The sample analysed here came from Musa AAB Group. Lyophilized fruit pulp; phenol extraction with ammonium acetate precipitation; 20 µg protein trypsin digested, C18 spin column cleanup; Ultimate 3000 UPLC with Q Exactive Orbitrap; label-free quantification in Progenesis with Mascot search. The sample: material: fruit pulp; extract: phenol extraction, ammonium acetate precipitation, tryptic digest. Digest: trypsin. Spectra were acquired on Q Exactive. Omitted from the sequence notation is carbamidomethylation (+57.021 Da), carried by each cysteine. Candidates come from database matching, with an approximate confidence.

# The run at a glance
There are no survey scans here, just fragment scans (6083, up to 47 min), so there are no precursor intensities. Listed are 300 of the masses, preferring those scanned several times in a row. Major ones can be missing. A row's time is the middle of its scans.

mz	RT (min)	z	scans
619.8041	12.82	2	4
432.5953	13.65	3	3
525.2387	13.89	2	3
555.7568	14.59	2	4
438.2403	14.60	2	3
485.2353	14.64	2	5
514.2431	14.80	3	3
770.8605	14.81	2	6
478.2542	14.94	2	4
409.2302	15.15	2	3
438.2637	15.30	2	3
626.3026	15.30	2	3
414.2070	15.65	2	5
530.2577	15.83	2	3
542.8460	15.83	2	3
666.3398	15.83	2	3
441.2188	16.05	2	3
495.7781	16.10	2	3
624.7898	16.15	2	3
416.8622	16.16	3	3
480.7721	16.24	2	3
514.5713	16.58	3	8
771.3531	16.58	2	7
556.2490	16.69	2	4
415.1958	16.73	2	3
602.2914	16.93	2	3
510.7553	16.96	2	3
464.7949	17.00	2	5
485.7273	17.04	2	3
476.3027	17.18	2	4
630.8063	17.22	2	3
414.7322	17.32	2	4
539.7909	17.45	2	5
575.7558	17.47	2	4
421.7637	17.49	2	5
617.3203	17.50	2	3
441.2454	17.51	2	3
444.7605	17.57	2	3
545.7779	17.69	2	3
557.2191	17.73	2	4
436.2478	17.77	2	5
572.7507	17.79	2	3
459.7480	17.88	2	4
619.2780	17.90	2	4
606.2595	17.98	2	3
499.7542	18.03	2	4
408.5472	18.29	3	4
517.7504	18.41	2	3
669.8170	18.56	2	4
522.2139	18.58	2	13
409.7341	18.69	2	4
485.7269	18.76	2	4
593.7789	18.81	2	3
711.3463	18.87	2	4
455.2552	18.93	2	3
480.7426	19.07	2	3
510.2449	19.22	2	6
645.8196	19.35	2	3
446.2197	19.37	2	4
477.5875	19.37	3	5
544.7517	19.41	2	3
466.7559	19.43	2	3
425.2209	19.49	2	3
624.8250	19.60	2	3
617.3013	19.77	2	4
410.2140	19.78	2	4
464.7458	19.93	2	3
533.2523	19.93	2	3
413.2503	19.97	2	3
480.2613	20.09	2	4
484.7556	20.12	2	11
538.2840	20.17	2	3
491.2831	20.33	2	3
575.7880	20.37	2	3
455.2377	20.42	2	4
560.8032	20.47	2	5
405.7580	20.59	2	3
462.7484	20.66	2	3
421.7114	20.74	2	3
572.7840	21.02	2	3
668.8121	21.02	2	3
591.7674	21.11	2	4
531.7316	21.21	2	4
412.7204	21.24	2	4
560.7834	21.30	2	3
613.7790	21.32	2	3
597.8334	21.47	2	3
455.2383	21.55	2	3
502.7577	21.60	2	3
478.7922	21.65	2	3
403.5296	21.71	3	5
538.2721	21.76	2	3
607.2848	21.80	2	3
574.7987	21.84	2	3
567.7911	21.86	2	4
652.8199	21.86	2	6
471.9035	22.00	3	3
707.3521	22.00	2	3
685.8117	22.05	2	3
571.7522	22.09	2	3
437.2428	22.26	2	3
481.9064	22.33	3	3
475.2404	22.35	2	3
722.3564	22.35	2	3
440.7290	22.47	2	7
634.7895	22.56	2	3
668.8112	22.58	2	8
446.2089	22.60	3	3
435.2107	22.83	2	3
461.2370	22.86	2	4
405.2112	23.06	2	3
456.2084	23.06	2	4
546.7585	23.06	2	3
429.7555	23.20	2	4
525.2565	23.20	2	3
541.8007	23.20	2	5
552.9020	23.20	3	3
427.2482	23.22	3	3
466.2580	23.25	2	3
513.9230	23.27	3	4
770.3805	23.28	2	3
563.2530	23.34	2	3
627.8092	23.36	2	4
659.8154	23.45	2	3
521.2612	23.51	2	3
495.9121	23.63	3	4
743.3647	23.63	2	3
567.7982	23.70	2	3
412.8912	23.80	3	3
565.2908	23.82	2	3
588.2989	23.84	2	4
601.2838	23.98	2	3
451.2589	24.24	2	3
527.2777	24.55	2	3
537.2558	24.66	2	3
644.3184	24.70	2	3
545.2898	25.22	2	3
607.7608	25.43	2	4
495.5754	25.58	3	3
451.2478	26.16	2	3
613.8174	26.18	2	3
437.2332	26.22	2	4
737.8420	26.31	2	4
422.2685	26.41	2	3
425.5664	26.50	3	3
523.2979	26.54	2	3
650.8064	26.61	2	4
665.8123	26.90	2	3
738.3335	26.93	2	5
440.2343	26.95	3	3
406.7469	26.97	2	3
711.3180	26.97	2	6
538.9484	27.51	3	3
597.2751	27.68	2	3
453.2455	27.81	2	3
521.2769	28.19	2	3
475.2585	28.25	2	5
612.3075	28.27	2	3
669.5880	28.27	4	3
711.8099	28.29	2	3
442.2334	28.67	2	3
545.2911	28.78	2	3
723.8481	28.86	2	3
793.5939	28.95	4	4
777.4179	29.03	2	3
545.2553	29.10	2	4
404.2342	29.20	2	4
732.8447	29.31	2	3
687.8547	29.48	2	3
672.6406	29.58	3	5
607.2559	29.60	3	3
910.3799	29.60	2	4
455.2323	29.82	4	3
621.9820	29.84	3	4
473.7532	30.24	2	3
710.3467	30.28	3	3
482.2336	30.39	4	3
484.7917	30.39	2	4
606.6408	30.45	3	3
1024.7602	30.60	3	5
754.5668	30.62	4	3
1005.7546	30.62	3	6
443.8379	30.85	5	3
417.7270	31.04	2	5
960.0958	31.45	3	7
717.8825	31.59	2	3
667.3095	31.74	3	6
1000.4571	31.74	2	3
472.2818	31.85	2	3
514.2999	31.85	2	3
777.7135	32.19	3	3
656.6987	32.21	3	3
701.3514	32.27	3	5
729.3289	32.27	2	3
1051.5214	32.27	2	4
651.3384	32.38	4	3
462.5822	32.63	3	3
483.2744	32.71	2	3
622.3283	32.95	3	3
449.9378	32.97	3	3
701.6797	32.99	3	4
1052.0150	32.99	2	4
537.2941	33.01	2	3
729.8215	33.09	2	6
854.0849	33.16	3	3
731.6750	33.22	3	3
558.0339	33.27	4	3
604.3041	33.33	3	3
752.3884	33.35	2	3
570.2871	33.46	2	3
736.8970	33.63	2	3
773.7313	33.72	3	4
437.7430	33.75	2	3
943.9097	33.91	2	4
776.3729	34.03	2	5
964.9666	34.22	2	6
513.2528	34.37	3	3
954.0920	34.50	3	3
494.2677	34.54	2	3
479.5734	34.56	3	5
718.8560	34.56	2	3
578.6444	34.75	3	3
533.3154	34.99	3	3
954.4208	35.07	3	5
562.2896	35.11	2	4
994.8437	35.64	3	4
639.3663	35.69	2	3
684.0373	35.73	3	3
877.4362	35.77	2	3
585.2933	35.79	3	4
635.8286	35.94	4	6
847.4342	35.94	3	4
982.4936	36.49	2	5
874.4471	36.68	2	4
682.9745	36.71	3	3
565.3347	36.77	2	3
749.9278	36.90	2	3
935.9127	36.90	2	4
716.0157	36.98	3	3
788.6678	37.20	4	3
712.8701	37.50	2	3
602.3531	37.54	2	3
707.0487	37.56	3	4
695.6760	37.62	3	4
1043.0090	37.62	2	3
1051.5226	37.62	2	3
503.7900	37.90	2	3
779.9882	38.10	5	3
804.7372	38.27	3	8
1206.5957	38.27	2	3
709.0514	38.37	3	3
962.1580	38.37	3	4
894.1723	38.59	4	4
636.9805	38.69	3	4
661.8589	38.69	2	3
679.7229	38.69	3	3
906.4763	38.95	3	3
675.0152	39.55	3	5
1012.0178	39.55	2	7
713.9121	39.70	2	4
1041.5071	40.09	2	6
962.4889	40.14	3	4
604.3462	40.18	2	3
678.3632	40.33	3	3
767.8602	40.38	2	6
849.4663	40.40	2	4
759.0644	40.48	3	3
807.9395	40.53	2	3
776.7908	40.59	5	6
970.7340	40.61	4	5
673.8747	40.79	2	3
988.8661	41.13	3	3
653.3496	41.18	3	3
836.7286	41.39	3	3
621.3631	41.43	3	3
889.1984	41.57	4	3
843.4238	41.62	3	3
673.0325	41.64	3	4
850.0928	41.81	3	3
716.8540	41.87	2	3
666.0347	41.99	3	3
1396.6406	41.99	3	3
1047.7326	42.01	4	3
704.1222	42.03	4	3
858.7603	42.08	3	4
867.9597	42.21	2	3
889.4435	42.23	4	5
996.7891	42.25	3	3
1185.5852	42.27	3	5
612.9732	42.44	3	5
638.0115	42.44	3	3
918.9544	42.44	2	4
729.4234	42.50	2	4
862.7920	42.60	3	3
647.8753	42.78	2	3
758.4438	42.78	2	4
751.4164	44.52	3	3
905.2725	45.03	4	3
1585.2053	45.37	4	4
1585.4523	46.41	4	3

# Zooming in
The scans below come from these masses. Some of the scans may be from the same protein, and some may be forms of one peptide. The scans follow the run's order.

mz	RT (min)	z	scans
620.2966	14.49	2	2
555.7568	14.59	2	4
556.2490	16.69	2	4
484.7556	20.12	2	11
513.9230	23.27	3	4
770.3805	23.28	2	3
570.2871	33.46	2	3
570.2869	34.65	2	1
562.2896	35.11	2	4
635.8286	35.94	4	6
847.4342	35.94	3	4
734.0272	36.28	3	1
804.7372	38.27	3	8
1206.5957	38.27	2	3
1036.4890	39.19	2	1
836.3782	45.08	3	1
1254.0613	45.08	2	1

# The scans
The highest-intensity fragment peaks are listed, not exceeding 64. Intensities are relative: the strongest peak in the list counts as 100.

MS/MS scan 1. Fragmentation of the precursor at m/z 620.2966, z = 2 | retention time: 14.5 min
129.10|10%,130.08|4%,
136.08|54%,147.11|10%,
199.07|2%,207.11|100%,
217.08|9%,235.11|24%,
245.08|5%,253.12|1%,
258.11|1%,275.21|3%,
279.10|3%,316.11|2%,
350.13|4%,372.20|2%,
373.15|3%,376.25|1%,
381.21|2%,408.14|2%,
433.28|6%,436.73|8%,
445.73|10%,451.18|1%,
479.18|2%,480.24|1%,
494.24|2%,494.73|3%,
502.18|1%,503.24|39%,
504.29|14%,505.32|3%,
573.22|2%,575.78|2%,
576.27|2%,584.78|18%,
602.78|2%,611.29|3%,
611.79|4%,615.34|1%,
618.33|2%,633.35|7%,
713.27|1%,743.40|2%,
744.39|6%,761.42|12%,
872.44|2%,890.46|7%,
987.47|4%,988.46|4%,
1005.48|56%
Fragment annotation: 147.11 -> y1+ | 275.21 -> y2+ | 376.25 -> y3+ | 433.28 -> y4+ | 633.35 -> y6+ | 761.42 -> y7+ | 381.21 -> y7++ | 890.46 -> y8+ | 445.73 -> y8++ | 1005.48 -> y9+ | 503.24 -> y9++ | 584.78 -> y10++ | 235.11 -> b2+ | 350.13 -> b3+ | 479.18 -> b4+ | 129.10 -> y1-H2O+ | 615.34 -> y6-H2O+ | 743.40 -> y7-H2O+ | 744.39 -> y7-NH3+ | 372.20 -> y7-H2O++ | 872.44 -> y8-H2O+ | 436.73 -> y8-H2O++ | 987.47 -> y9-H2O+ | 988.46 -> y9-NH3+ | 494.24 -> y9-H2O++ | 494.73 -> y9-NH3++ | 575.78 -> y10-H2O++ | 576.27 -> y10-NH3++ | 207.11 -> a2+ | 451.18 -> a4+ | 611.29 -> parent-H2O++ | 611.79 -> parent-NH3++ | 217.08 -> internal N(+0.98)E-CO | 245.08 -> internal N(+0.98)E | 258.11 -> internal EQ | 279.10 -> internal YN(+0.98) | 408.14 -> internal YN(+0.98)E | 502.18 -> internal N(+0.98)EQE | 136.08 -> Imm-Y
Likeliest peptide: AYN(+0.98)EQEAGTKK
Chance of being right: 0.99

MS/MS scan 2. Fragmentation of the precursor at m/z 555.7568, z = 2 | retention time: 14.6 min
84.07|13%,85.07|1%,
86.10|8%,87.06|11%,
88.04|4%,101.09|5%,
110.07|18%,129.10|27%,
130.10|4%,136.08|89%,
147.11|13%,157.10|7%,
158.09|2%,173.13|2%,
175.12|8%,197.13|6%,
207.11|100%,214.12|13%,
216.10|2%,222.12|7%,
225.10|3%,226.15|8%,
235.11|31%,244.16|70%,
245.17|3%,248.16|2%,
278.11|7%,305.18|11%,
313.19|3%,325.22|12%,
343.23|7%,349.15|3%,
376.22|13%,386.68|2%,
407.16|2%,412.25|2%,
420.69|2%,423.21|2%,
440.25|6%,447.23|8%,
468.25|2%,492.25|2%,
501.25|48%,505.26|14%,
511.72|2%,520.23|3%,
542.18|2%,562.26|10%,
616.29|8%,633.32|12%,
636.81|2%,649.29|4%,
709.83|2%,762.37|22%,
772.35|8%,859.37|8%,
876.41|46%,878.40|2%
Compared with scan 1, the neutral mass is about 129.08 Da lighter. Shared peaks include scan 1's b2+ and y1+. Shifted by that mass, divided by the ion's charge: scan 1's y9+ to 876.41 (y8+ here), y10++ to 520.23 (y9++ here).
Fragment annotation: 147.11 -> y1+ | 248.16 -> y2+ | 305.18 -> y3+ | 376.22 -> y4+ | 505.26 -> y5+ | 633.32 -> y6+ | 762.37 -> y7+ | 876.41 -> y8+ | 520.23 -> y9++ | 235.11 -> b2+ | 349.15 -> b3+ | 129.10 -> y1-H2O+ | 616.29 -> y6-NH3+ | 859.37 -> y8-NH3+ | 511.72 -> y9-NH3++ | 207.11 -> a2+ | 278.11 -> internal YN | 407.16 -> internal YNE | 87.06 -> Imm-N | 136.08 -> Imm-Y
Likeliest peptide: AYNEQEAGTK
Chance of being right: 0.99

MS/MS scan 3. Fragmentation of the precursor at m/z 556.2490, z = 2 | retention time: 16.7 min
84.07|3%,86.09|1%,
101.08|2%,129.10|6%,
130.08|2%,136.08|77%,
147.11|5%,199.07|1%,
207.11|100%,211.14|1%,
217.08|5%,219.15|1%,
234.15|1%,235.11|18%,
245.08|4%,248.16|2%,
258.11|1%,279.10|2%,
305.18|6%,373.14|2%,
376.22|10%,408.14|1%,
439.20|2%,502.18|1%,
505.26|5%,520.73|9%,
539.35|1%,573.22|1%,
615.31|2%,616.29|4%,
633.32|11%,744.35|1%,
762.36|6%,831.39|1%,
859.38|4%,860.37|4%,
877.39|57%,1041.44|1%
Relative to scan 2, this peptide measures about 0.98 Da heavier. Shared peaks include scan 2's b2+, y2+, y3+, y4+, y5+, y6+ and y7+. Moved by the same mass, divided by the ion's charge: scan 2's y8+ to 877.39, y9++ to 520.73.
Fragment annotation: 248.16 -> y2+ | 305.18 -> y3+ | 376.22 -> y4+ | 505.26 -> y5+ | 633.32 -> y6+ | 762.36 -> y7+ | 877.39 -> y8+ | 439.20 -> y8++ | 520.73 -> y9++ | 235.11 -> b2+ | 615.31 -> y6-H2O+ | 616.29 -> y6-NH3+ | 744.35 -> y7-H2O+ | 859.38 -> y8-H2O+ | 860.37 -> y8-NH3+ | 207.11 -> a2+ | 217.08 -> internal N(+0.98)E-CO | 245.08 -> internal N(+0.98)E | 258.11 -> internal EQ | 279.10 -> internal YN(+0.98) | 373.14 -> internal N(+0.98)EQ | 408.14 -> internal YN(+0.98)E | 502.18 -> internal N(+0.98)EQE | 136.08 -> Imm-Y
Likeliest peptide: AYN(+0.98)EQEAGTK
Chance of being right: 0.99

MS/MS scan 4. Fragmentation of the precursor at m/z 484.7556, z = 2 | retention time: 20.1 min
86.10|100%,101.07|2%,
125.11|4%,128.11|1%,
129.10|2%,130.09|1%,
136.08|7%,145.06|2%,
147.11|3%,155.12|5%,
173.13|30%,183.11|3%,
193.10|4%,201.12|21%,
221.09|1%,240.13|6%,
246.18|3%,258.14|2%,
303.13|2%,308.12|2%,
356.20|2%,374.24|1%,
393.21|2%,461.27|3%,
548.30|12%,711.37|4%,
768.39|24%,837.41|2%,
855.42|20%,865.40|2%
Fragment annotation: 147.11 -> y1+ | 246.18 -> y2+ | 374.24 -> y3+ | 461.27 -> y4+ | 548.30 -> y5+ | 711.37 -> y6+ | 768.39 -> y7+ | 855.42 -> y8+ | 201.12 -> b2+ | 258.14 -> b3+ | 130.09 -> y1-NH3+ | 837.41 -> y8-H2O+ | 183.11 -> b2-H2O+ | 240.13 -> b3-H2O+ | 173.13 -> a2+ | 193.10 -> internal GY-CO | 221.09 -> internal GY | 303.13 -> internal SSQ | 308.12 -> internal SGY | 86.10 -> Imm-L/I | 136.08 -> Imm-Y
Likeliest peptide: LSGYSSQVK
Chance of being right: 0.99

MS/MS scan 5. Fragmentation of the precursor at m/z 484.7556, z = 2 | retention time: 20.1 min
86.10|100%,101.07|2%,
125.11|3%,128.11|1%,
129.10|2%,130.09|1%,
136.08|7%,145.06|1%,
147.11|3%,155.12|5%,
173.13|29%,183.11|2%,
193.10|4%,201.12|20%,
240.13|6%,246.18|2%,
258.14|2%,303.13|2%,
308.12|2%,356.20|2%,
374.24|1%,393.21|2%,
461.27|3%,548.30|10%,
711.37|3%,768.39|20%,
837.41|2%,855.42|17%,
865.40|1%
The same precursor as scan 4 and at about the same time. Shared peaks include that scan's y1+, y2+, y3+, y4+, y5+, y6+, y7+ and y8+.
Fragment annotation: 147.11 -> y1+ | 246.18 -> y2+ | 374.24 -> y3+ | 461.27 -> y4+ | 548.30 -> y5+ | 711.37 -> y6+ | 768.39 -> y7+ | 855.42 -> y8+ | 201.12 -> b2+ | 258.14 -> b3+ | 130.09 -> y1-NH3+ | 837.41 -> y8-H2O+ | 183.11 -> b2-H2O+ | 240.13 -> b3-H2O+ | 173.13 -> a2+ | 303.13 -> internal SSQ | 308.12 -> internal SGY | 86.10 -> Imm-L/I | 136.08 -> Imm-Y
Likeliest peptide: LSGYSSQVK
Chance of being right: 0.99

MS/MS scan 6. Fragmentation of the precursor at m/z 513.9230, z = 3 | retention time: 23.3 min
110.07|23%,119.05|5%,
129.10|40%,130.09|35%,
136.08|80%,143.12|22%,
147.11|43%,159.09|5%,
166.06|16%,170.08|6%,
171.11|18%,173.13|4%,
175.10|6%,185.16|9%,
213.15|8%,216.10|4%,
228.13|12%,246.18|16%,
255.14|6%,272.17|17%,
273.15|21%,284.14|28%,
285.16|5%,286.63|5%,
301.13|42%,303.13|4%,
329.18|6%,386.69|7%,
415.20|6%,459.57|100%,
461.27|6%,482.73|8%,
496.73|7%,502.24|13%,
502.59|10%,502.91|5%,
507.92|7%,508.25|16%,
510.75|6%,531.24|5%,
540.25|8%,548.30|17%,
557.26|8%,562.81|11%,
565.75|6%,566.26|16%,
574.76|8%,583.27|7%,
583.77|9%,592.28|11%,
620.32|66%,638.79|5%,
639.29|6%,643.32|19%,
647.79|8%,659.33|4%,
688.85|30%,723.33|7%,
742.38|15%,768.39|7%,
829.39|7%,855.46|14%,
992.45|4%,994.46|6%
Relative to scan 4, the neutral mass is about 571.25 Da heavier. The peaks in common include scan 4's y1+, y2+, y4+, y5+ and y7+. Shifted by that mass: that scan's b3+ to 829.39 (b7+ here).
Fragment annotation: 147.11 -> y1+ | 246.18 -> y2+ | 461.27 -> y4+ | 548.30 -> y5+ | 768.39 -> y7+ | 562.81 -> y10++ | 620.32 -> y11++ | 688.85 -> y12++ | 459.57 -> y12+++ | 301.13 -> b2+ | 286.63 -> b4++ | 386.69 -> b6++ | 829.39 -> b7+ | 415.20 -> b7++ | 992.45 -> b8+ | 496.73 -> b8++ | 540.25 -> b9++ | 583.77 -> b10++ | 647.79 -> b11++ | 130.09 -> y1-NH3+ | 531.24 -> b9-H2O++ | 574.76 -> b10-H2O++ | 638.79 -> b11-H2O++ | 639.29 -> b11-NH3++ | 507.92 -> parent-H2O+++ | 508.25 -> parent-NH3+++ | 216.10 -> internal SQ | 303.13 -> internal SSQ | 110.07 -> Imm-H | 136.08 -> Imm-Y
Likeliest peptide: YHDRLSGYSSQVK
Chance of being right: 0.99

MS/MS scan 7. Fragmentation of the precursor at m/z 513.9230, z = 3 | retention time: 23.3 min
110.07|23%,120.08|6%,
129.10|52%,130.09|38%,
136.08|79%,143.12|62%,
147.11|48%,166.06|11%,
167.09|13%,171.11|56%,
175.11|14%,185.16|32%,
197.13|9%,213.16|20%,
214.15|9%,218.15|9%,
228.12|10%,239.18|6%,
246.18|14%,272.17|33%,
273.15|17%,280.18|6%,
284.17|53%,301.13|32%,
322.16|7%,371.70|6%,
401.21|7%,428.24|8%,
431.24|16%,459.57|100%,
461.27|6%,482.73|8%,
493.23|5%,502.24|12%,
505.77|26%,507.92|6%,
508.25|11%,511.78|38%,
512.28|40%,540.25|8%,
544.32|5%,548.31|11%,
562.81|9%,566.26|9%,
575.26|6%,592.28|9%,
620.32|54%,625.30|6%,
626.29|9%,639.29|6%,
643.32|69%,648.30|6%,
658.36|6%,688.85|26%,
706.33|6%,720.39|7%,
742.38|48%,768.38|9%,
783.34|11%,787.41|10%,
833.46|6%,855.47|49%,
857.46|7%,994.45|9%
Same precursor as scan 6 and at about the same time. Shared peaks include scan 6's y2+, y4+, y5+, y7+, y10++, y11++, y12++ and y12+++.
Fragment annotation: 147.11 -> y1+ | 246.18 -> y2+ | 461.27 -> y4+ | 548.31 -> y5+ | 768.38 -> y7+ | 562.81 -> y10++ | 620.32 -> y11++ | 688.85 -> y12++ | 459.57 -> y12+++ | 301.13 -> b2+ | 540.25 -> b9++ | 130.09 -> y1-NH3+ | 639.29 -> b11-NH3++ | 507.92 -> parent-H2O+++ | 508.25 -> parent-NH3+++ | 110.07 -> Imm-H | 136.08 -> Imm-Y
Likeliest peptide: YHDRLSGYSSQVK
Chance of being right: 0.99

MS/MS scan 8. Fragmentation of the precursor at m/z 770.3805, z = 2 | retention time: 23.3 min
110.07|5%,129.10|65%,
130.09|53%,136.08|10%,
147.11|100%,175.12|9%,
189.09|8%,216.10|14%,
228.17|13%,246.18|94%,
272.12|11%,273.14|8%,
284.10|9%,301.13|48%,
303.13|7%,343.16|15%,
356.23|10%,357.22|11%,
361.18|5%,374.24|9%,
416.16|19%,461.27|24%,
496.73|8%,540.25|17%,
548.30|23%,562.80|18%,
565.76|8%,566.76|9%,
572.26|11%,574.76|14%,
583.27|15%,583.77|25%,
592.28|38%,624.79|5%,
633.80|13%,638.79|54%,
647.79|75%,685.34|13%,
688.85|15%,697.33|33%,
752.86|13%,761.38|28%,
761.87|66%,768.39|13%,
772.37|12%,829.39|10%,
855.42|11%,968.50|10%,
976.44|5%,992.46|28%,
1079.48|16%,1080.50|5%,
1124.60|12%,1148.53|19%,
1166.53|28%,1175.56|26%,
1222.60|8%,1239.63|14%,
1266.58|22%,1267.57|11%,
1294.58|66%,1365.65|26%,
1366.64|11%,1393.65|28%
Same neutral mass as scan 6, in a different charge state and at about the same time. Recurring here: that scan's b11++, y1+, y2+, y4+, y5+, y7+, y10++ and y12++.
Fragment annotation: 147.11 -> y1+ | 246.18 -> y2+ | 374.24 -> y3+ | 461.27 -> y4+ | 548.30 -> y5+ | 768.39 -> y7+ | 855.42 -> y8+ | 968.50 -> y9+ | 1124.60 -> y10+ | 562.80 -> y10++ | 1239.63 -> y11+ | 688.85 -> y12++ | 301.13 -> b2+ | 416.16 -> b3+ | 572.26 -> b4+ | 685.34 -> b5+ | 772.37 -> b6+ | 829.39 -> b7+ | 992.46 -> b8+ | 496.73 -> b8++ | 1079.48 -> b9+ | 540.25 -> b9++ | 1166.53 -> b10+ | 583.77 -> b10++ | 1294.58 -> b11+ | 647.79 -> b11++ | 1393.65 -> b12+ | 697.33 -> b12++ | 129.10 -> y1-H2O+ | 130.09 -> y1-NH3+ | 228.17 -> y2-H2O+ | 356.23 -> y3-H2O+ | 357.22 -> y3-NH3+ | 1222.60 -> y11-NH3+ | 574.76 -> b10-H2O++ | 638.79 -> b11-H2O++ | 273.14 -> a2+ | 1266.58 -> a11+ | 1365.65 -> a12+ | 761.38 -> parent-H2O++ | 761.87 -> parent-NH3++ | 216.10 -> internal SQ | 303.13 -> internal SSQ | 110.07 -> Imm-H | 136.08 -> Imm-Y
Likeliest peptide: YHDRLSGYSSQVK
Chance of being right: 0.99

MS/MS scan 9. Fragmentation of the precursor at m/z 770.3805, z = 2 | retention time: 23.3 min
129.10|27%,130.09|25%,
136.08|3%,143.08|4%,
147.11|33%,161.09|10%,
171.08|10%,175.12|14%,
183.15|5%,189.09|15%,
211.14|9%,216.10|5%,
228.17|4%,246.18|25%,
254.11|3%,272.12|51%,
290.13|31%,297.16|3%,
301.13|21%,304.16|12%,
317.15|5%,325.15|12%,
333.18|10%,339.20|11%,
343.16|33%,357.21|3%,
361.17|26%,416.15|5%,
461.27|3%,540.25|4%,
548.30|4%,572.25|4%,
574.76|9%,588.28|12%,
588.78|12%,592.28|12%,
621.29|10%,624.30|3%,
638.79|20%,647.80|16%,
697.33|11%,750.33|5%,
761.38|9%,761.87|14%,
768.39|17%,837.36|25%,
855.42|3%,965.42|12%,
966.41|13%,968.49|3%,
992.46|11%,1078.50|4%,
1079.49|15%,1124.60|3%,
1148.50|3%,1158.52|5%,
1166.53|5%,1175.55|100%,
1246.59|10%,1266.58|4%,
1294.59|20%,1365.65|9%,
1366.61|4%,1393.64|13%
Same precursor as scan 8 and at about the same time. Shared peaks include scan 8's y1+, y2+, y4+, y5+, y7+, y8+, y9+ and y10+.
Fragment annotation: 147.11 -> y1+ | 246.18 -> y2+ | 461.27 -> y4+ | 548.30 -> y5+ | 768.39 -> y7+ | 855.42 -> y8+ | 968.49 -> y9+ | 1124.60 -> y10+ | 301.13 -> b2+ | 416.15 -> b3+ | 572.25 -> b4+ | 992.46 -> b8+ | 1079.49 -> b9+ | 540.25 -> b9++ | 1166.53 -> b10+ | 1294.59 -> b11+ | 647.80 -> b11++ | 1393.64 -> b12+ | 697.33 -> b12++ | 129.10 -> y1-H2O+ | 130.09 -> y1-NH3+ | 228.17 -> y2-H2O+ | 357.21 -> y3-NH3+ | 1148.50 -> b10-H2O+ | 574.76 -> b10-H2O++ | 638.79 -> b11-H2O++ | 1266.58 -> a11+ | 1365.65 -> a12+ | 761.38 -> parent-H2O++ | 761.87 -> parent-NH3++ | 136.08 -> Imm-Y
Likeliest peptide: YHDRLSGYSSQVK
Chance of being right: 0.99

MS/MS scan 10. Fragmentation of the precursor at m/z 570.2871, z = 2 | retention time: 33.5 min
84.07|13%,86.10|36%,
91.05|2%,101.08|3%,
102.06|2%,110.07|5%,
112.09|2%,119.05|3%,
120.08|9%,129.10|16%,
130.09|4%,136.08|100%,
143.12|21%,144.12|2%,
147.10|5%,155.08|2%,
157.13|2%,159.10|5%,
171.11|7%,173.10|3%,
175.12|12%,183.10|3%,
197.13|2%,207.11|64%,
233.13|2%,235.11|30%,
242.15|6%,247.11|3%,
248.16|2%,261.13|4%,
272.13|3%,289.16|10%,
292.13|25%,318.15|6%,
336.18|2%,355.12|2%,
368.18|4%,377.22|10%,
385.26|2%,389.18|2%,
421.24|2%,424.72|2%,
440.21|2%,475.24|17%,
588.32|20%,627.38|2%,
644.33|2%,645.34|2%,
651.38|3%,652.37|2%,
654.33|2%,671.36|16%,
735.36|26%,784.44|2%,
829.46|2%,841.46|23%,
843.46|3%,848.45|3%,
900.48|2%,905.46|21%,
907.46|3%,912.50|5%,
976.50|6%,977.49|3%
Fragment annotation: 175.12 -> y1+ | 289.16 -> y2+ | 475.24 -> y3+ | 588.32 -> y4+ | 735.36 -> y5+ | 368.18 -> y5++ | 848.45 -> y6+ | 424.72 -> y6++ | 905.46 -> y7+ | 976.50 -> y8+ | 235.11 -> b2+ | 292.13 -> b3+ | 272.13 -> y2-NH3+ | 671.36 -> y5-CH4SO+ | 336.18 -> y5-CH4SO++ | 784.44 -> y6-CH4SO+ | 841.46 -> y7-CH4SO+ | 912.50 -> y8-CH4SO+ | 207.11 -> a2+ | 143.12 -> internal GI-CO | 171.11 -> internal GI | 242.15 -> internal AGI | 318.15 -> internal GIM(+15.99) | 389.18 -> internal AGIM(+15.99) | 86.10 -> Imm-L/I | 112.09 -> Imm-R-NH3 | 136.08 -> Imm-Y | 144.12 -> internal GI-CO isotope
Likeliest peptide: YAGIM(+15.99)LWNR
Chance of being right: 0.99

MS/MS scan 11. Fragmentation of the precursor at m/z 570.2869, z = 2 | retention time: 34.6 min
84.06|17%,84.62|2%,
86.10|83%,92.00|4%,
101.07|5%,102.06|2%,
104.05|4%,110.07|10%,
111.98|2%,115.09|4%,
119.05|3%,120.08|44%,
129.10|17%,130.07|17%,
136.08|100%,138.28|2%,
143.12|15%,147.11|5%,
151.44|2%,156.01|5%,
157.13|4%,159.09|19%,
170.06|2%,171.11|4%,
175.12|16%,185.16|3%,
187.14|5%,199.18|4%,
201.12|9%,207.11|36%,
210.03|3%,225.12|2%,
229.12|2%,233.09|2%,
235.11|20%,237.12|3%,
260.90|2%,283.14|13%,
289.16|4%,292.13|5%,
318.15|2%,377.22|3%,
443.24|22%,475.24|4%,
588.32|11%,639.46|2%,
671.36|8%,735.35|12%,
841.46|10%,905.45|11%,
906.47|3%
Same precursor as scan 10. The peaks in common include that scan's b2+, b3+, y1+, y2+, y3+, y4+, y5+ and y7+.
Fragment annotation: 175.12 -> y1+ | 289.16 -> y2+ | 475.24 -> y3+ | 588.32 -> y4+ | 735.35 -> y5+ | 905.45 -> y7+ | 235.11 -> b2+ | 292.13 -> b3+ | 671.36 -> y5-CH4SO+ | 841.46 -> y7-CH4SO+ | 207.11 -> a2+ | 143.12 -> internal GI-CO | 171.11 -> internal GI | 318.15 -> internal GIM(+15.99) | 86.10 -> Imm-L/I | 104.05 -> Imm-M | 136.08 -> Imm-Y | 159.09 -> Imm-W
Likeliest peptide: YAGIM(+15.99)LWNR
Chance of being right: 0.99

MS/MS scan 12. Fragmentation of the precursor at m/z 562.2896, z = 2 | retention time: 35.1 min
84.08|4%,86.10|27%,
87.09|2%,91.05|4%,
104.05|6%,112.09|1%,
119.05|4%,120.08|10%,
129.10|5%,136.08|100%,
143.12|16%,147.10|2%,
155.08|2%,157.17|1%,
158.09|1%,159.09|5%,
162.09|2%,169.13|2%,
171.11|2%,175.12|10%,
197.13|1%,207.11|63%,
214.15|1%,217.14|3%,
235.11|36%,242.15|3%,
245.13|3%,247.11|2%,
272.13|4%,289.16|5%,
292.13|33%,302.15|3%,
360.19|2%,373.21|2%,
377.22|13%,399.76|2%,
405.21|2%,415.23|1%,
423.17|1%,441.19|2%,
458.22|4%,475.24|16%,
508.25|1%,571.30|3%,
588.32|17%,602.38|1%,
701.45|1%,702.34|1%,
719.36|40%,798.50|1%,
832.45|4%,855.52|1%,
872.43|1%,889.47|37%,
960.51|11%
Against scan 11, this peptide measures about 15.99 Da lighter. Shared peaks include that scan's b2+, b3+, y1+, y2+, y3+ and y4+. Moved by the same mass: that scan's y5+ to 719.36, y7+ to 889.47.
Fragment annotation: 175.12 -> y1+ | 289.16 -> y2+ | 475.24 -> y3+ | 588.32 -> y4+ | 719.36 -> y5+ | 360.19 -> y5++ | 832.45 -> y6+ | 889.47 -> y7+ | 960.51 -> y8+ | 235.11 -> b2+ | 292.13 -> b3+ | 405.21 -> b4+ | 158.09 -> y1-NH3+ | 272.13 -> y2-NH3+ | 571.30 -> y4-NH3+ | 702.34 -> y5-NH3+ | 207.11 -> a2+ | 377.22 -> a4+ | 143.12 -> internal GI-CO | 171.11 -> internal GI | 217.14 -> internal IM-CO | 242.15 -> internal AGI | 245.13 -> internal IM | 302.15 -> internal GIM | 415.23 -> internal GIML | 86.10 -> Imm-L/I | 104.05 -> Imm-M | 112.09 -> Imm-R-NH3 | 136.08 -> Imm-Y | 159.09 -> Imm-W
Likeliest peptide: YAGIMLWNR
Chance of being right: 0.99

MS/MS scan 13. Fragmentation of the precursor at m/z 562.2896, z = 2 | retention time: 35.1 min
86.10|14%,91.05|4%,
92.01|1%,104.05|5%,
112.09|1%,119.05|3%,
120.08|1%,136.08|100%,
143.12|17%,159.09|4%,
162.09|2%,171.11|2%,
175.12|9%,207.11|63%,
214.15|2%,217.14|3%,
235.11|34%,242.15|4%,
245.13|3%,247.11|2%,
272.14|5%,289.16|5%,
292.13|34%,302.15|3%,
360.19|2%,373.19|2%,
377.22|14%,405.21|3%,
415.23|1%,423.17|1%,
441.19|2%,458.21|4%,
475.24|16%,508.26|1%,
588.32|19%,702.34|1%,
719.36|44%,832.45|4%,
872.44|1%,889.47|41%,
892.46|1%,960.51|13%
The same precursor as scan 12 and at about the same time. Recurring here: that scan's y2+, y3+, y4+, y5+, y5++, y6+, y7+ and y8+.
Fragment annotation: 175.12 -> y1+ | 289.16 -> y2+ | 475.24 -> y3+ | 588.32 -> y4+ | 719.36 -> y5+ | 360.19 -> y5++ | 832.45 -> y6+ | 889.47 -> y7+ | 960.51 -> y8+ | 235.11 -> b2+ | 292.13 -> b3+ | 405.21 -> b4+ | 272.14 -> y2-NH3+ | 458.21 -> y3-NH3+ | 702.34 -> y5-NH3+ | 872.44 -> y7-NH3+ | 207.11 -> a2+ | 377.22 -> a4+ | 143.12 -> internal GI-CO | 171.11 -> internal GI | 217.14 -> internal IM-CO | 242.15 -> internal AGI | 245.13 -> internal IM | 302.15 -> internal GIM | 373.19 -> internal AGIM | 415.23 -> internal GIML | 86.10 -> Imm-L/I | 104.05 -> Imm-M | 112.09 -> Imm-R-NH3 | 136.08 -> Imm-Y | 159.09 -> Imm-W
Likeliest peptide: YAGIMLWNR
Chance of being right: 0.99

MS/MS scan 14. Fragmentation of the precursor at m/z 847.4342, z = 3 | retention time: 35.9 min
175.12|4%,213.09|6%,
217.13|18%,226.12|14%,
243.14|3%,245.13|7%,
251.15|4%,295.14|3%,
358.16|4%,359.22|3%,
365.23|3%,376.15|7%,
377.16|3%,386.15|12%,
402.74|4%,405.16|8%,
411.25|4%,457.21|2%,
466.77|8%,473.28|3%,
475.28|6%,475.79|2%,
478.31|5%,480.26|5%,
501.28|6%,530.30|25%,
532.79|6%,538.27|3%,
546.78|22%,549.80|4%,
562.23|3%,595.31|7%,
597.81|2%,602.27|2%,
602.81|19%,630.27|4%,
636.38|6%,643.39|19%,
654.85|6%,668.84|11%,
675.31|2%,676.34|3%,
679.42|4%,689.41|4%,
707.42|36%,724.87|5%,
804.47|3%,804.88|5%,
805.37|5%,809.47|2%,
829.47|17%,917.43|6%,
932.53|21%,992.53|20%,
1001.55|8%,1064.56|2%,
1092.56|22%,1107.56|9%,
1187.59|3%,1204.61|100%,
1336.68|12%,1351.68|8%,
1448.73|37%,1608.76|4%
Fragment annotation: 175.12 -> y1+ | 473.28 -> y4+ | 530.30 -> y5+ | 643.39 -> y6+ | 829.47 -> y7+ | 992.53 -> y8+ | 1107.56 -> y9+ | 1204.61 -> y10+ | 602.81 -> y10++ | 1351.68 -> y11+ | 676.34 -> y11++ | 1448.73 -> y12+ | 724.87 -> y12++ | 1608.76 -> y13+ | 804.88 -> y13++ | 917.43 -> y15++ | 365.23 -> b3+ | 478.31 -> b4+ | 636.38 -> b6+ | 707.42 -> b7+ | 804.47 -> b8+ | 402.74 -> b8++ | 932.53 -> b9+ | 466.77 -> b9++ | 1092.56 -> b10+ | 546.78 -> b10++ | 595.31 -> b11++ | 1336.68 -> b12+ | 668.84 -> b12++ | 1187.59 -> y10-NH3+ | 689.41 -> b7-H2O+ | 538.27 -> b10-NH3++ | 679.42 -> a7+ | 1064.56 -> a10+ | 213.09 -> internal PD | 217.13 -> internal PF-CO | 226.12 -> internal PQ | 245.13 -> internal PF | 251.15 -> internal HL | 376.15 -> internal PDY | 386.15 -> internal PQC | 405.16 -> internal CPF | 457.21 -> internal PFPD | 562.23 -> internal PDYW | 630.27 -> internal PQCPF | 675.31 -> internal PDYWL
Likeliest peptide: KVHLSAAPQCPFPDYWLGNALR
Chance of being right: 0.99

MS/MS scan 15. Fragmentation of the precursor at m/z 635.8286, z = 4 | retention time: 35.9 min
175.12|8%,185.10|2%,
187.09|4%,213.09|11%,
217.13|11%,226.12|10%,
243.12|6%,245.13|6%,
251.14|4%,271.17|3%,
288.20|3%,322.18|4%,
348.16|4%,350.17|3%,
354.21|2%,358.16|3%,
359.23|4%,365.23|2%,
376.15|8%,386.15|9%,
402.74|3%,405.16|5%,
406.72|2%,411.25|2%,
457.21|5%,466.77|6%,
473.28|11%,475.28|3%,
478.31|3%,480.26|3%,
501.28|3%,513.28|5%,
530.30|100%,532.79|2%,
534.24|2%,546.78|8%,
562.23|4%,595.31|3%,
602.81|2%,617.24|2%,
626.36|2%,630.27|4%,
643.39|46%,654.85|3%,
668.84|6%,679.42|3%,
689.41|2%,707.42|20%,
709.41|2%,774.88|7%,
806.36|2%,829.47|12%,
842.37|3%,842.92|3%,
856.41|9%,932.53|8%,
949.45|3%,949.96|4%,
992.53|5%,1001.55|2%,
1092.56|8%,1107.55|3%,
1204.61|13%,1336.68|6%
Same neutral mass as scan 14, in a different charge state and at about the same time. Recurring here: scan 14's y4+, y5+, y6+, y7+, y8+, y9+, y10+ and y10++.
Fragment annotation: 175.12 -> y1+ | 288.20 -> y2+ | 473.28 -> y4+ | 530.30 -> y5+ | 643.39 -> y6+ | 829.47 -> y7+ | 992.53 -> y8+ | 1107.55 -> y9+ | 1204.61 -> y10+ | 602.81 -> y10++ | 365.23 -> b3+ | 478.31 -> b4+ | 707.42 -> b7+ | 354.21 -> b7++ | 402.74 -> b8++ | 932.53 -> b9+ | 466.77 -> b9++ | 1092.56 -> b10+ | 546.78 -> b10++ | 595.31 -> b11++ | 1336.68 -> b12+ | 668.84 -> b12++ | 774.88 -> b14++ | 856.41 -> b15++ | 949.45 -> b16++ | 513.28 -> y5-NH3+ | 626.36 -> y6-NH3+ | 406.72 -> y7-NH3++ | 689.41 -> b7-H2O+ | 679.42 -> a7+ | 213.09 -> internal PD | 217.13 -> internal PF-CO | 226.12 -> internal PQ | 245.13 -> internal PF | 376.15 -> internal PDY | 386.15 -> internal PQC | 405.16 -> internal CPF | 562.23 -> internal PDYW | 630.27 -> internal PQCPF | 949.96 -> b16++ isotope
Likeliest peptide: KVHLSAAPQCPFPDYWLGNALR
Chance of being right: 0.99

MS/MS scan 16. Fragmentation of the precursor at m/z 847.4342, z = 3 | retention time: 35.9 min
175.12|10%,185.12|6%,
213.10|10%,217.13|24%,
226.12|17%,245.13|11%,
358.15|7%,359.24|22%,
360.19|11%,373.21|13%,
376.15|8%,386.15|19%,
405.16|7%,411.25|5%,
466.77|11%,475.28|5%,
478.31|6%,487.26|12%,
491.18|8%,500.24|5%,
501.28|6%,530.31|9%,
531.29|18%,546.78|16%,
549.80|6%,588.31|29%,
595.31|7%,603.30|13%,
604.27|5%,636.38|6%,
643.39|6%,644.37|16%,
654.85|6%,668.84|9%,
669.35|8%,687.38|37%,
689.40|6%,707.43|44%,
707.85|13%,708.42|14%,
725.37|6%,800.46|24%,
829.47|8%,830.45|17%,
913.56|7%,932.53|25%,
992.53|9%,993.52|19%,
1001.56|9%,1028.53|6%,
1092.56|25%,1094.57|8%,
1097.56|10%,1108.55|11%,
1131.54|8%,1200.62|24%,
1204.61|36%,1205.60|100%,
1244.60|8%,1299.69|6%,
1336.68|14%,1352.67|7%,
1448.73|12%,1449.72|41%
The same precursor as scan 14 and at about the same time. Shared peaks include that scan's b12++, y1+, y5+, y6+, y7+, y8+, y10+ and y12+.
Fragment annotation: 175.12 -> y1+ | 359.24 -> y3+ | 530.31 -> y5+ | 643.39 -> y6+ | 829.47 -> y7+ | 992.53 -> y8+ | 1204.61 -> y10+ | 1448.73 -> y12+ | 478.31 -> b4+ | 636.38 -> b6+ | 932.53 -> b9+ | 466.77 -> b9++ | 1092.56 -> b10+ | 546.78 -> b10++ | 595.31 -> b11++ | 1336.68 -> b12+ | 668.84 -> b12++ | 689.40 -> b7-H2O+ | 376.15 -> internal PDY | 386.15 -> internal PQC | 405.16 -> internal CPF
Likeliest peptide: KVHLSAAPQCPFPDYWLGNALR
Chance of being right: 0.99

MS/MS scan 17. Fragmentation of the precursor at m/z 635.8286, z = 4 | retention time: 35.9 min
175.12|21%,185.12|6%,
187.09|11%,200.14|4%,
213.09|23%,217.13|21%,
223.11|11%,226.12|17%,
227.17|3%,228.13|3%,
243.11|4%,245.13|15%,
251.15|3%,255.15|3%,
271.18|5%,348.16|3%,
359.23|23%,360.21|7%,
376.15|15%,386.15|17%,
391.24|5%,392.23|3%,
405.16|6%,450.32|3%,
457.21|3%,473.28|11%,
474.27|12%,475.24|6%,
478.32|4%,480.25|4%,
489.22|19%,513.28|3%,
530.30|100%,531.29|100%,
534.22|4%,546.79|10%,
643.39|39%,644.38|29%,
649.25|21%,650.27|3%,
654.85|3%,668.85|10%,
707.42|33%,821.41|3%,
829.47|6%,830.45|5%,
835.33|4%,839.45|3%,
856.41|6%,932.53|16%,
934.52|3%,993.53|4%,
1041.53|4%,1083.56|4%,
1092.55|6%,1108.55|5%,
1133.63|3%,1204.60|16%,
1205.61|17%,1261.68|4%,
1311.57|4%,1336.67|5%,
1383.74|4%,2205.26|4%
Same precursor as scan 15 and at about the same time. The peaks in common include that scan's b12++, b15++, y1+, y4+, y5+, y6+, y7+ and y10+.
Fragment annotation: 175.12 -> y1+ | 359.23 -> y3+ | 473.28 -> y4+ | 530.30 -> y5+ | 643.39 -> y6+ | 829.47 -> y7+ | 1204.60 -> y10+ | 478.32 -> b4+ | 707.42 -> b7+ | 932.53 -> b9+ | 1092.55 -> b10+ | 546.79 -> b10++ | 1336.67 -> b12+ | 668.85 -> b12++ | 856.41 -> b15++ | 271.18 -> y2-NH3+ | 513.28 -> y5-NH3+ | 450.32 -> a4+ | 213.09 -> internal PD | 217.13 -> internal PF-CO | 226.12 -> internal PQ | 243.11 -> internal GNA | 245.13 -> internal PF | 251.15 -> internal HL | 376.15 -> internal PDY | 386.15 -> internal PQC | 405.16 -> internal CPF | 457.21 -> internal PFPD | 1205.61 -> y10+ isotope
Likeliest peptide: KVHLSAAPQCPFPDYWLGNALR
Chance of being right: 0.99

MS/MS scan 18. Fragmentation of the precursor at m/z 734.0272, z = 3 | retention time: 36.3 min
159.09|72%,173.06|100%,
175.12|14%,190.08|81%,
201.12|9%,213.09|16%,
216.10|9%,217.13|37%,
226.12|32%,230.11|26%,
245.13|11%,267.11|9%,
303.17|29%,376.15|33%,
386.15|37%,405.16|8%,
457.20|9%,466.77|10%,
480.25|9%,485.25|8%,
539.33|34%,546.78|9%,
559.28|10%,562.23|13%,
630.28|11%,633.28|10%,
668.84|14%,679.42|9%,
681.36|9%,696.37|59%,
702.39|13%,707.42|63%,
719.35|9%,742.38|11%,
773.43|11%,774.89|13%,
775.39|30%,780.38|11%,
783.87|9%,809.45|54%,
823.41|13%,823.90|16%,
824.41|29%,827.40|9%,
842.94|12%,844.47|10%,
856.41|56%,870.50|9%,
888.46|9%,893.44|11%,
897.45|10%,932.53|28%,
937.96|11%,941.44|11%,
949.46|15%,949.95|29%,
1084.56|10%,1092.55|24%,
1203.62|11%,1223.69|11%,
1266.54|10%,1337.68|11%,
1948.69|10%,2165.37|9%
Relative to scan 14, this peptide measures about 340.22 Da lighter. Shared peaks include that scan's b7+, b9+, b9++, b10+, b10++ and b12++. Moved by the same mass: scan 14's y5+ to 190.08 (y2+ here), y6+ to 303.17 (y3+ here).
Fragment annotation: 190.08 -> y2+ | 303.17 -> y3+ | 707.42 -> b7+ | 932.53 -> b9+ | 466.77 -> b9++ | 1092.55 -> b10+ | 546.78 -> b10++ | 668.84 -> b12++ | 774.89 -> b14++ | 856.41 -> b15++ | 949.46 -> b16++ | 173.06 -> y2-NH3+ | 230.11 -> internal SAA | 376.15 -> internal PDY | 386.15 -> internal PQC | 457.20 -> internal PFPD | 562.23 -> internal PDYW | 159.09 -> Imm-W
Likeliest peptide: KVHLSAAPQCPFPDYWLGN
Chance of being right: 0.90

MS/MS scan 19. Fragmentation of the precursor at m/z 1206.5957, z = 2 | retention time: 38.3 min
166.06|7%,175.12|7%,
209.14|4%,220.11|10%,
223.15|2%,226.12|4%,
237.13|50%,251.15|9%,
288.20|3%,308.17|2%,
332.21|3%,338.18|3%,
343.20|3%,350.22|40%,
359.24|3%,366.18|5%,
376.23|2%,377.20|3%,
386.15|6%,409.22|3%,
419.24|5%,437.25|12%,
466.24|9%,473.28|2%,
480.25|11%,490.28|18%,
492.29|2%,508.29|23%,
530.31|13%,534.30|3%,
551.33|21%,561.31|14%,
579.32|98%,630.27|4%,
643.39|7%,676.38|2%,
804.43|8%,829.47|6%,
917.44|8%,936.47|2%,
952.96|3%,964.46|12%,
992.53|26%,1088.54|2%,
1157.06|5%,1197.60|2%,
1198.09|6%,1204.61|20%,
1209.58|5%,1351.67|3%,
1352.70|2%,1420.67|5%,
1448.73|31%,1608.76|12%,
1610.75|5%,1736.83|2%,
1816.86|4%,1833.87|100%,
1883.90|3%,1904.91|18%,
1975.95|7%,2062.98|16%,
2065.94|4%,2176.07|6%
Compared with scan 14, this peptide measures about 128.10 Da lighter. The peaks in common include that scan's y6+, y7+, y8+, y10+, y11+, y12+, y13+ and y15++. Moved by the same mass: scan 14's b4+ to 350.22 (b3+ here), b6+ to 508.29 (b5+ here), b7+ to 579.32 (b6+ here), b8+ to 676.38 (b7+ here), b9+ to 804.43 (b8+ here).
Fragment annotation: 175.12 -> y1+ | 288.20 -> y2+ | 359.24 -> y3+ | 473.28 -> y4+ | 530.31 -> y5+ | 643.39 -> y6+ | 829.47 -> y7+ | 992.53 -> y8+ | 1204.61 -> y10+ | 1351.67 -> y11+ | 1448.73 -> y12+ | 1608.76 -> y13+ | 1736.83 -> y14+ | 1833.87 -> y15+ | 917.44 -> y15++ | 1904.91 -> y16+ | 952.96 -> y16++ | 1975.95 -> y17+ | 2062.98 -> y18+ | 2176.07 -> y19+ | 1088.54 -> y19++ | 1157.06 -> y20++ | 237.13 -> b2+ | 350.22 -> b3+ | 437.25 -> b4+ | 508.29 -> b5+ | 579.32 -> b6+ | 676.38 -> b7+ | 804.43 -> b8+ | 964.46 -> b9+ | 1420.67 -> b13+ | 1816.86 -> y15-NH3+ | 332.21 -> b3-H2O+ | 419.24 -> b4-H2O+ | 490.28 -> b5-H2O+ | 561.31 -> b6-H2O+ | 209.14 -> a2+ | 551.33 -> a6+ | 936.47 -> a9+ | 1197.60 -> parent-H2O++ | 1198.09 -> parent-NH3++ | 226.12 -> internal PQ | 251.15 -> internal HL | 338.18 -> internal HLS | 343.20 -> internal LSAA | 386.15 -> internal PQC | 409.22 -> internal HLSA | 630.27 -> internal PQCPF
Likeliest peptide: VHLSAAPQCPFPDYWLGNALR
Chance of being right: 0.99

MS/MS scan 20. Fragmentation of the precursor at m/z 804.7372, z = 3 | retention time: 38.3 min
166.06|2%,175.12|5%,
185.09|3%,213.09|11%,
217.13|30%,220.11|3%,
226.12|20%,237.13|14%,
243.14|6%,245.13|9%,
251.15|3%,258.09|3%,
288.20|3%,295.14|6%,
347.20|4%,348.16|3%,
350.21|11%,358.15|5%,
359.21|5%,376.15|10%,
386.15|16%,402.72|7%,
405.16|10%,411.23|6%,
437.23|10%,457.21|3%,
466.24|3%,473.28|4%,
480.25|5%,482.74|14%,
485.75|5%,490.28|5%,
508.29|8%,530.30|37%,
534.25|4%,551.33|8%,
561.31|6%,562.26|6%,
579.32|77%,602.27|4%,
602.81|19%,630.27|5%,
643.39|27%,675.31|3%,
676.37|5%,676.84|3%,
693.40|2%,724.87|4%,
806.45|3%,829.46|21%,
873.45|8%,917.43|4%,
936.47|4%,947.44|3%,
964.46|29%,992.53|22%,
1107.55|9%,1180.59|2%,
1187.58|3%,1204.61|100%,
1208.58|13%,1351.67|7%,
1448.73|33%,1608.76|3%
Same neutral mass as scan 19, at another charge and at about the same time. Recurring here: that scan's y6+, y7+, y8+, y10+, y11+, y12+, y13+ and y15++.
Fragment annotation: 175.12 -> y1+ | 288.20 -> y2+ | 473.28 -> y4+ | 530.30 -> y5+ | 643.39 -> y6+ | 829.46 -> y7+ | 992.53 -> y8+ | 1107.55 -> y9+ | 1204.61 -> y10+ | 602.81 -> y10++ | 1351.67 -> y11+ | 1448.73 -> y12+ | 724.87 -> y12++ | 1608.76 -> y13+ | 917.43 -> y15++ | 237.13 -> b2+ | 508.29 -> b5+ | 579.32 -> b6+ | 676.37 -> b7+ | 402.72 -> b8++ | 964.46 -> b9+ | 482.74 -> b9++ | 1208.58 -> b11+ | 1187.58 -> y10-NH3+ | 490.28 -> b5-H2O+ | 561.31 -> b6-H2O+ | 947.44 -> b9-NH3+ | 551.33 -> a6+ | 936.47 -> a9+ | 1180.59 -> a11+ | 185.09 -> internal PD-CO | 213.09 -> internal PD | 217.13 -> internal PF-CO | 226.12 -> internal PQ | 245.13 -> internal PF | 251.15 -> internal HL | 258.09 -> internal CP | 386.15 -> internal PQC | 405.16 -> internal CPF | 457.21 -> internal PFPD | 630.27 -> internal PQCPF | 675.31 -> internal PDYWL
Likeliest peptide: VHLSAAPQCPFPDYWLGNALR
Chance of being right: 0.99

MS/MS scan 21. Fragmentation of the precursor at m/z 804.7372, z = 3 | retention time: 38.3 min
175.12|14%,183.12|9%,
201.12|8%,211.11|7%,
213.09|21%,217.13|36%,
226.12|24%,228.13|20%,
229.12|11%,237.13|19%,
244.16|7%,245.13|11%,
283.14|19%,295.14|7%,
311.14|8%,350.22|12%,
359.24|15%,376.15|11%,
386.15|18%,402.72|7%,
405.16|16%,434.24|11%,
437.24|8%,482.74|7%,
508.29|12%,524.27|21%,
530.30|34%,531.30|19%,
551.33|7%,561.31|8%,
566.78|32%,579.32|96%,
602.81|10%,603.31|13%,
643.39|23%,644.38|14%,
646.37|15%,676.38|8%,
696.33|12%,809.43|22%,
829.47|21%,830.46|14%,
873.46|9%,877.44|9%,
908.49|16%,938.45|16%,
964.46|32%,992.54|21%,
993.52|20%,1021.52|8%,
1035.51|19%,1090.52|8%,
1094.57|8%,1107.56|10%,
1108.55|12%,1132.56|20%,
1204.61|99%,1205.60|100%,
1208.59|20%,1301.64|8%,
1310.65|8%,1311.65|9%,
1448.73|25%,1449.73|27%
Same precursor as scan 20 and at about the same time. Recurring here: that scan's y5+, y6+, y7+, y8+, y9+, y10+, y10++ and y12+.
Fragment annotation: 175.12 -> y1+ | 359.24 -> y3+ | 530.30 -> y5+ | 643.39 -> y6+ | 829.47 -> y7+ | 992.54 -> y8+ | 1107.56 -> y9+ | 1204.61 -> y10+ | 602.81 -> y10++ | 1448.73 -> y12+ | 237.13 -> b2+ | 350.22 -> b3+ | 508.29 -> b5+ | 579.32 -> b6+ | 676.38 -> b7+ | 402.72 -> b8++ | 964.46 -> b9+ | 482.74 -> b9++ | 1208.59 -> b11+ | 1090.52 -> y9-NH3+ | 561.31 -> b6-H2O+ | 551.33 -> a6+ | 201.12 -> internal LS | 217.13 -> internal PF-CO | 226.12 -> internal PQ | 245.13 -> internal PF | 376.15 -> internal PDY | 386.15 -> internal PQC | 603.31 -> y10++ isotope | 1205.60 -> y10+ isotope | 1449.73 -> y12+ isotope
Likeliest peptide: VHLSAAPQCPFPDYWLGNALR
Chance of being right: 0.99

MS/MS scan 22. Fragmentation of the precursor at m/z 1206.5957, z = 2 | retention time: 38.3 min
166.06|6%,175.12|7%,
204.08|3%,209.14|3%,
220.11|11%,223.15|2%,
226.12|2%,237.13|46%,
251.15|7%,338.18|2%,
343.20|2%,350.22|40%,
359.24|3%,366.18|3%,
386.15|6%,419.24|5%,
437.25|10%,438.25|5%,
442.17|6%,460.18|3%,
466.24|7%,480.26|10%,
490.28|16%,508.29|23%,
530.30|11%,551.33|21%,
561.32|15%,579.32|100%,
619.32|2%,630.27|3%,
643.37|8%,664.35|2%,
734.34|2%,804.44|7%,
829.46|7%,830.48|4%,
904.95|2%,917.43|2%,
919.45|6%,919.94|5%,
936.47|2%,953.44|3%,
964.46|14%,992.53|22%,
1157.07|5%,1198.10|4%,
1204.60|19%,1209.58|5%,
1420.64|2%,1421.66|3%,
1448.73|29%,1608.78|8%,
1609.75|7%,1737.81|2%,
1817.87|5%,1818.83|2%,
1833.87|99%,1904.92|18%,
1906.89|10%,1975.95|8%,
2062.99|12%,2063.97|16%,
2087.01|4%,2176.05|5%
The same precursor as scan 19 and at about the same time. Shared peaks include scan 19's y13+, y15+, y15++, y16+, y17+, y18+, y19+ and y20++.
Fragment annotation: 175.12 -> y1+ | 359.24 -> y3+ | 530.30 -> y5+ | 829.46 -> y7+ | 992.53 -> y8+ | 1204.60 -> y10+ | 1448.73 -> y12+ | 1608.78 -> y13+ | 1833.87 -> y15+ | 917.43 -> y15++ | 1904.92 -> y16+ | 1975.95 -> y17+ | 2062.99 -> y18+ | 2176.05 -> y19+ | 1157.07 -> y20++ | 237.13 -> b2+ | 350.22 -> b3+ | 437.25 -> b4+ | 508.29 -> b5+ | 579.32 -> b6+ | 804.44 -> b8+ | 964.46 -> b9+ | 1420.64 -> b13+ | 419.24 -> b4-H2O+ | 490.28 -> b5-H2O+ | 561.32 -> b6-H2O+ | 209.14 -> a2+ | 551.33 -> a6+ | 936.47 -> a9+ | 1198.10 -> parent-NH3++ | 223.15 -> internal HL-CO | 226.12 -> internal PQ | 251.15 -> internal HL | 338.18 -> internal HLS | 343.20 -> internal LSAA | 386.15 -> internal PQC
Likeliest peptide: VHLSAAPQCPFPDYWLGNALR
Chance of being right: 0.99

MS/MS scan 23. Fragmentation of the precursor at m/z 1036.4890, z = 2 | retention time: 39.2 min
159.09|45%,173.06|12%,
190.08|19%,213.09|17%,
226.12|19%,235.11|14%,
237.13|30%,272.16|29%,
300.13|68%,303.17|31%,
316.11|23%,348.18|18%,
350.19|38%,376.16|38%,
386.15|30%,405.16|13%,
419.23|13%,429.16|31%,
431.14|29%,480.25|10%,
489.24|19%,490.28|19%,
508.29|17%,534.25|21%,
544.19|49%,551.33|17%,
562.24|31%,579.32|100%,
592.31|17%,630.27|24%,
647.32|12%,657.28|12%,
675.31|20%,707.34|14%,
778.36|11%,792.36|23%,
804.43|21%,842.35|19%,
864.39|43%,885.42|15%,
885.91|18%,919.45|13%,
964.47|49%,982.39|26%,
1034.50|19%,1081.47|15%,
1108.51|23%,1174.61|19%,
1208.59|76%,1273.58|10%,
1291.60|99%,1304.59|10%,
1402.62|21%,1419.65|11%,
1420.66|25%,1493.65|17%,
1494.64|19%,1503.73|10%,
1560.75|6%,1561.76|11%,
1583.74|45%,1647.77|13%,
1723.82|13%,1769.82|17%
Compared with scan 18, the neutral mass is about 128.10 Da lighter. Shared peaks include scan 18's y2+ and y3+. Moved by the same mass, divided by the ion's charge: that scan's b7+ to 579.32 (b6+ here), b9+ to 804.43 (b8+ here), b10+ to 964.47 (b9+ here), b15++ to 792.36 (b14++ here), b16++ to 885.42 (b15++ here).
Fragment annotation: 190.08 -> y2+ | 303.17 -> y3+ | 489.24 -> y4+ | 864.39 -> y7+ | 1108.51 -> y9+ | 1493.65 -> y12+ | 237.13 -> b2+ | 508.29 -> b5+ | 579.32 -> b6+ | 804.43 -> b8+ | 964.47 -> b9+ | 1208.59 -> b11+ | 1420.66 -> b13+ | 1583.74 -> b14+ | 792.36 -> b14++ | 1769.82 -> b15+ | 885.42 -> b15++ | 173.06 -> y2-NH3+ | 490.28 -> b5-H2O+ | 551.33 -> a6+ | 386.15 -> internal PQC | 405.16 -> internal CPF | 630.27 -> internal PQCPF | 675.31 -> internal PDYWL | 159.09 -> Imm-W | 885.91 -> b15++ isotope | 1494.64 -> y12+ isotope
Likeliest peptide: VHLSAAPQCPFPDYWLGN
Chance of being right: 0.99

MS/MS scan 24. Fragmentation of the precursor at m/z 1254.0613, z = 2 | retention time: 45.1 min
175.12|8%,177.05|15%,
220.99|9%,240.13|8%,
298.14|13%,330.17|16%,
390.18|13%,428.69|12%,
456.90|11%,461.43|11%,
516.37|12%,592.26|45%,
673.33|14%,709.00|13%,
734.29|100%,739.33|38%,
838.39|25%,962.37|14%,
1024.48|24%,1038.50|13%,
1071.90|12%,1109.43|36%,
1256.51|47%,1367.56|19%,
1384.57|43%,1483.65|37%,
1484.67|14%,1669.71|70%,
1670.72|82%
Fragment annotation: 390.18 -> y3+ | 734.29 -> y6+ | 962.37 -> y8+ | 1109.43 -> y9+ | 1256.51 -> y10+ | 1384.57 -> y11+ | 1483.65 -> y12+ | 1669.71 -> y13+ | 330.17 -> b3+ | 592.26 -> b5+ | 739.33 -> b6+ | 838.39 -> b7+ | 1024.48 -> b8+ | 1670.72 -> y13+ isotope
Likeliest peptide: TDLFDFVWVQFFNNPSCHFS
Chance of being right: 0.99

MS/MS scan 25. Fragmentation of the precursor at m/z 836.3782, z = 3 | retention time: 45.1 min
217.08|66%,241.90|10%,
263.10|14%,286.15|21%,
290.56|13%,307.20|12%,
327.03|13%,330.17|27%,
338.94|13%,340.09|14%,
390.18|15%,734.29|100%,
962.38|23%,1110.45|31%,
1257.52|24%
The same neutral mass as scan 24, at another charge and at about the same time. Recurring here: scan 24's b3+, y3+, y6+ and y8+.
Fragment annotation: 390.18 -> y3+ | 734.29 -> y6+ | 962.38 -> y8+ | 217.08 -> b2+ | 330.17 -> b3+ | 263.10 -> internal FD | 286.15 -> internal VW
Likeliest peptide: TDLFDFVWVQFFNNPSCHFS
Chance of being right: 0.90

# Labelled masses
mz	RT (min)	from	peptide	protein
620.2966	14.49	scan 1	AYN(+0.98)EQEAGTKK	chitinase (A0A8D7B5Z8)
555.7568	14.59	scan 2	AYNEQEAGTK	chitinase (A0A8D7B5Z8)
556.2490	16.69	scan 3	AYN(+0.98)EQEAGTK	chitinase (A0A8D7B5Z8)
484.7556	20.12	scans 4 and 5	LSGYSSQVK	chitinase (A0A8D7B5Z8)
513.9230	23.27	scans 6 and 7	YHDRLSGYSSQVK	chitinase (A0A8D7B5Z8)
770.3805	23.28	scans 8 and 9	YHDRLSGYSSQVK	chitinase (A0A8D7B5Z8)
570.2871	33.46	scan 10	YAGIM(+15.99)LWNR	chitinase (A0A8D7B5Z8)
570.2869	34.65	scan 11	YAGIM(+15.99)LWNR	chitinase (A0A8D7B5Z8)
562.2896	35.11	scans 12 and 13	YAGIMLWNR	chitinase (A0A8D7B5Z8)
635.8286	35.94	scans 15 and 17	KVHLSAAPQCPFPDYWLGNALR	chitinase (A0A8D7B5Z8)
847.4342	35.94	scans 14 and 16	KVHLSAAPQCPFPDYWLGNALR	chitinase (A0A8D7B5Z8)
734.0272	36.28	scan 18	KVHLSAAPQCPFPDYWLGN	chitinase (A0A8D7B5Z8)
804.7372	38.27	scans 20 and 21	VHLSAAPQCPFPDYWLGNALR	chitinase (A0A8D7B5Z8)
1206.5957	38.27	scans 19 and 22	VHLSAAPQCPFPDYWLGNALR	chitinase (A0A8D7B5Z8)
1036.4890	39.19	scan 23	VHLSAAPQCPFPDYWLGN	chitinase (A0A8D7B5Z8)
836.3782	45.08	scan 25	TDLFDFVWVQFFNNPSCHFS	chitinase (A0A8D7B5Z8)
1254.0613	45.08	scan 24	TDLFDFVWVQFFNNPSCHFS	chitinase (A0A8D7B5Z8)

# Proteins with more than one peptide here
- Scans 1, 2, 3, 4, 5, 6, 7, 8, 9, 10, 11, 12, 13, 14, 15, 16, 17, 18, 19, 20, 21, 22, 23, 24 and 25: 10 peptides of chitinase (GSMUA_303820.1, A0A8D7B5Z8, Musa acuminata). These scans cover residues 172-223 and 281-302 of its 305 residues.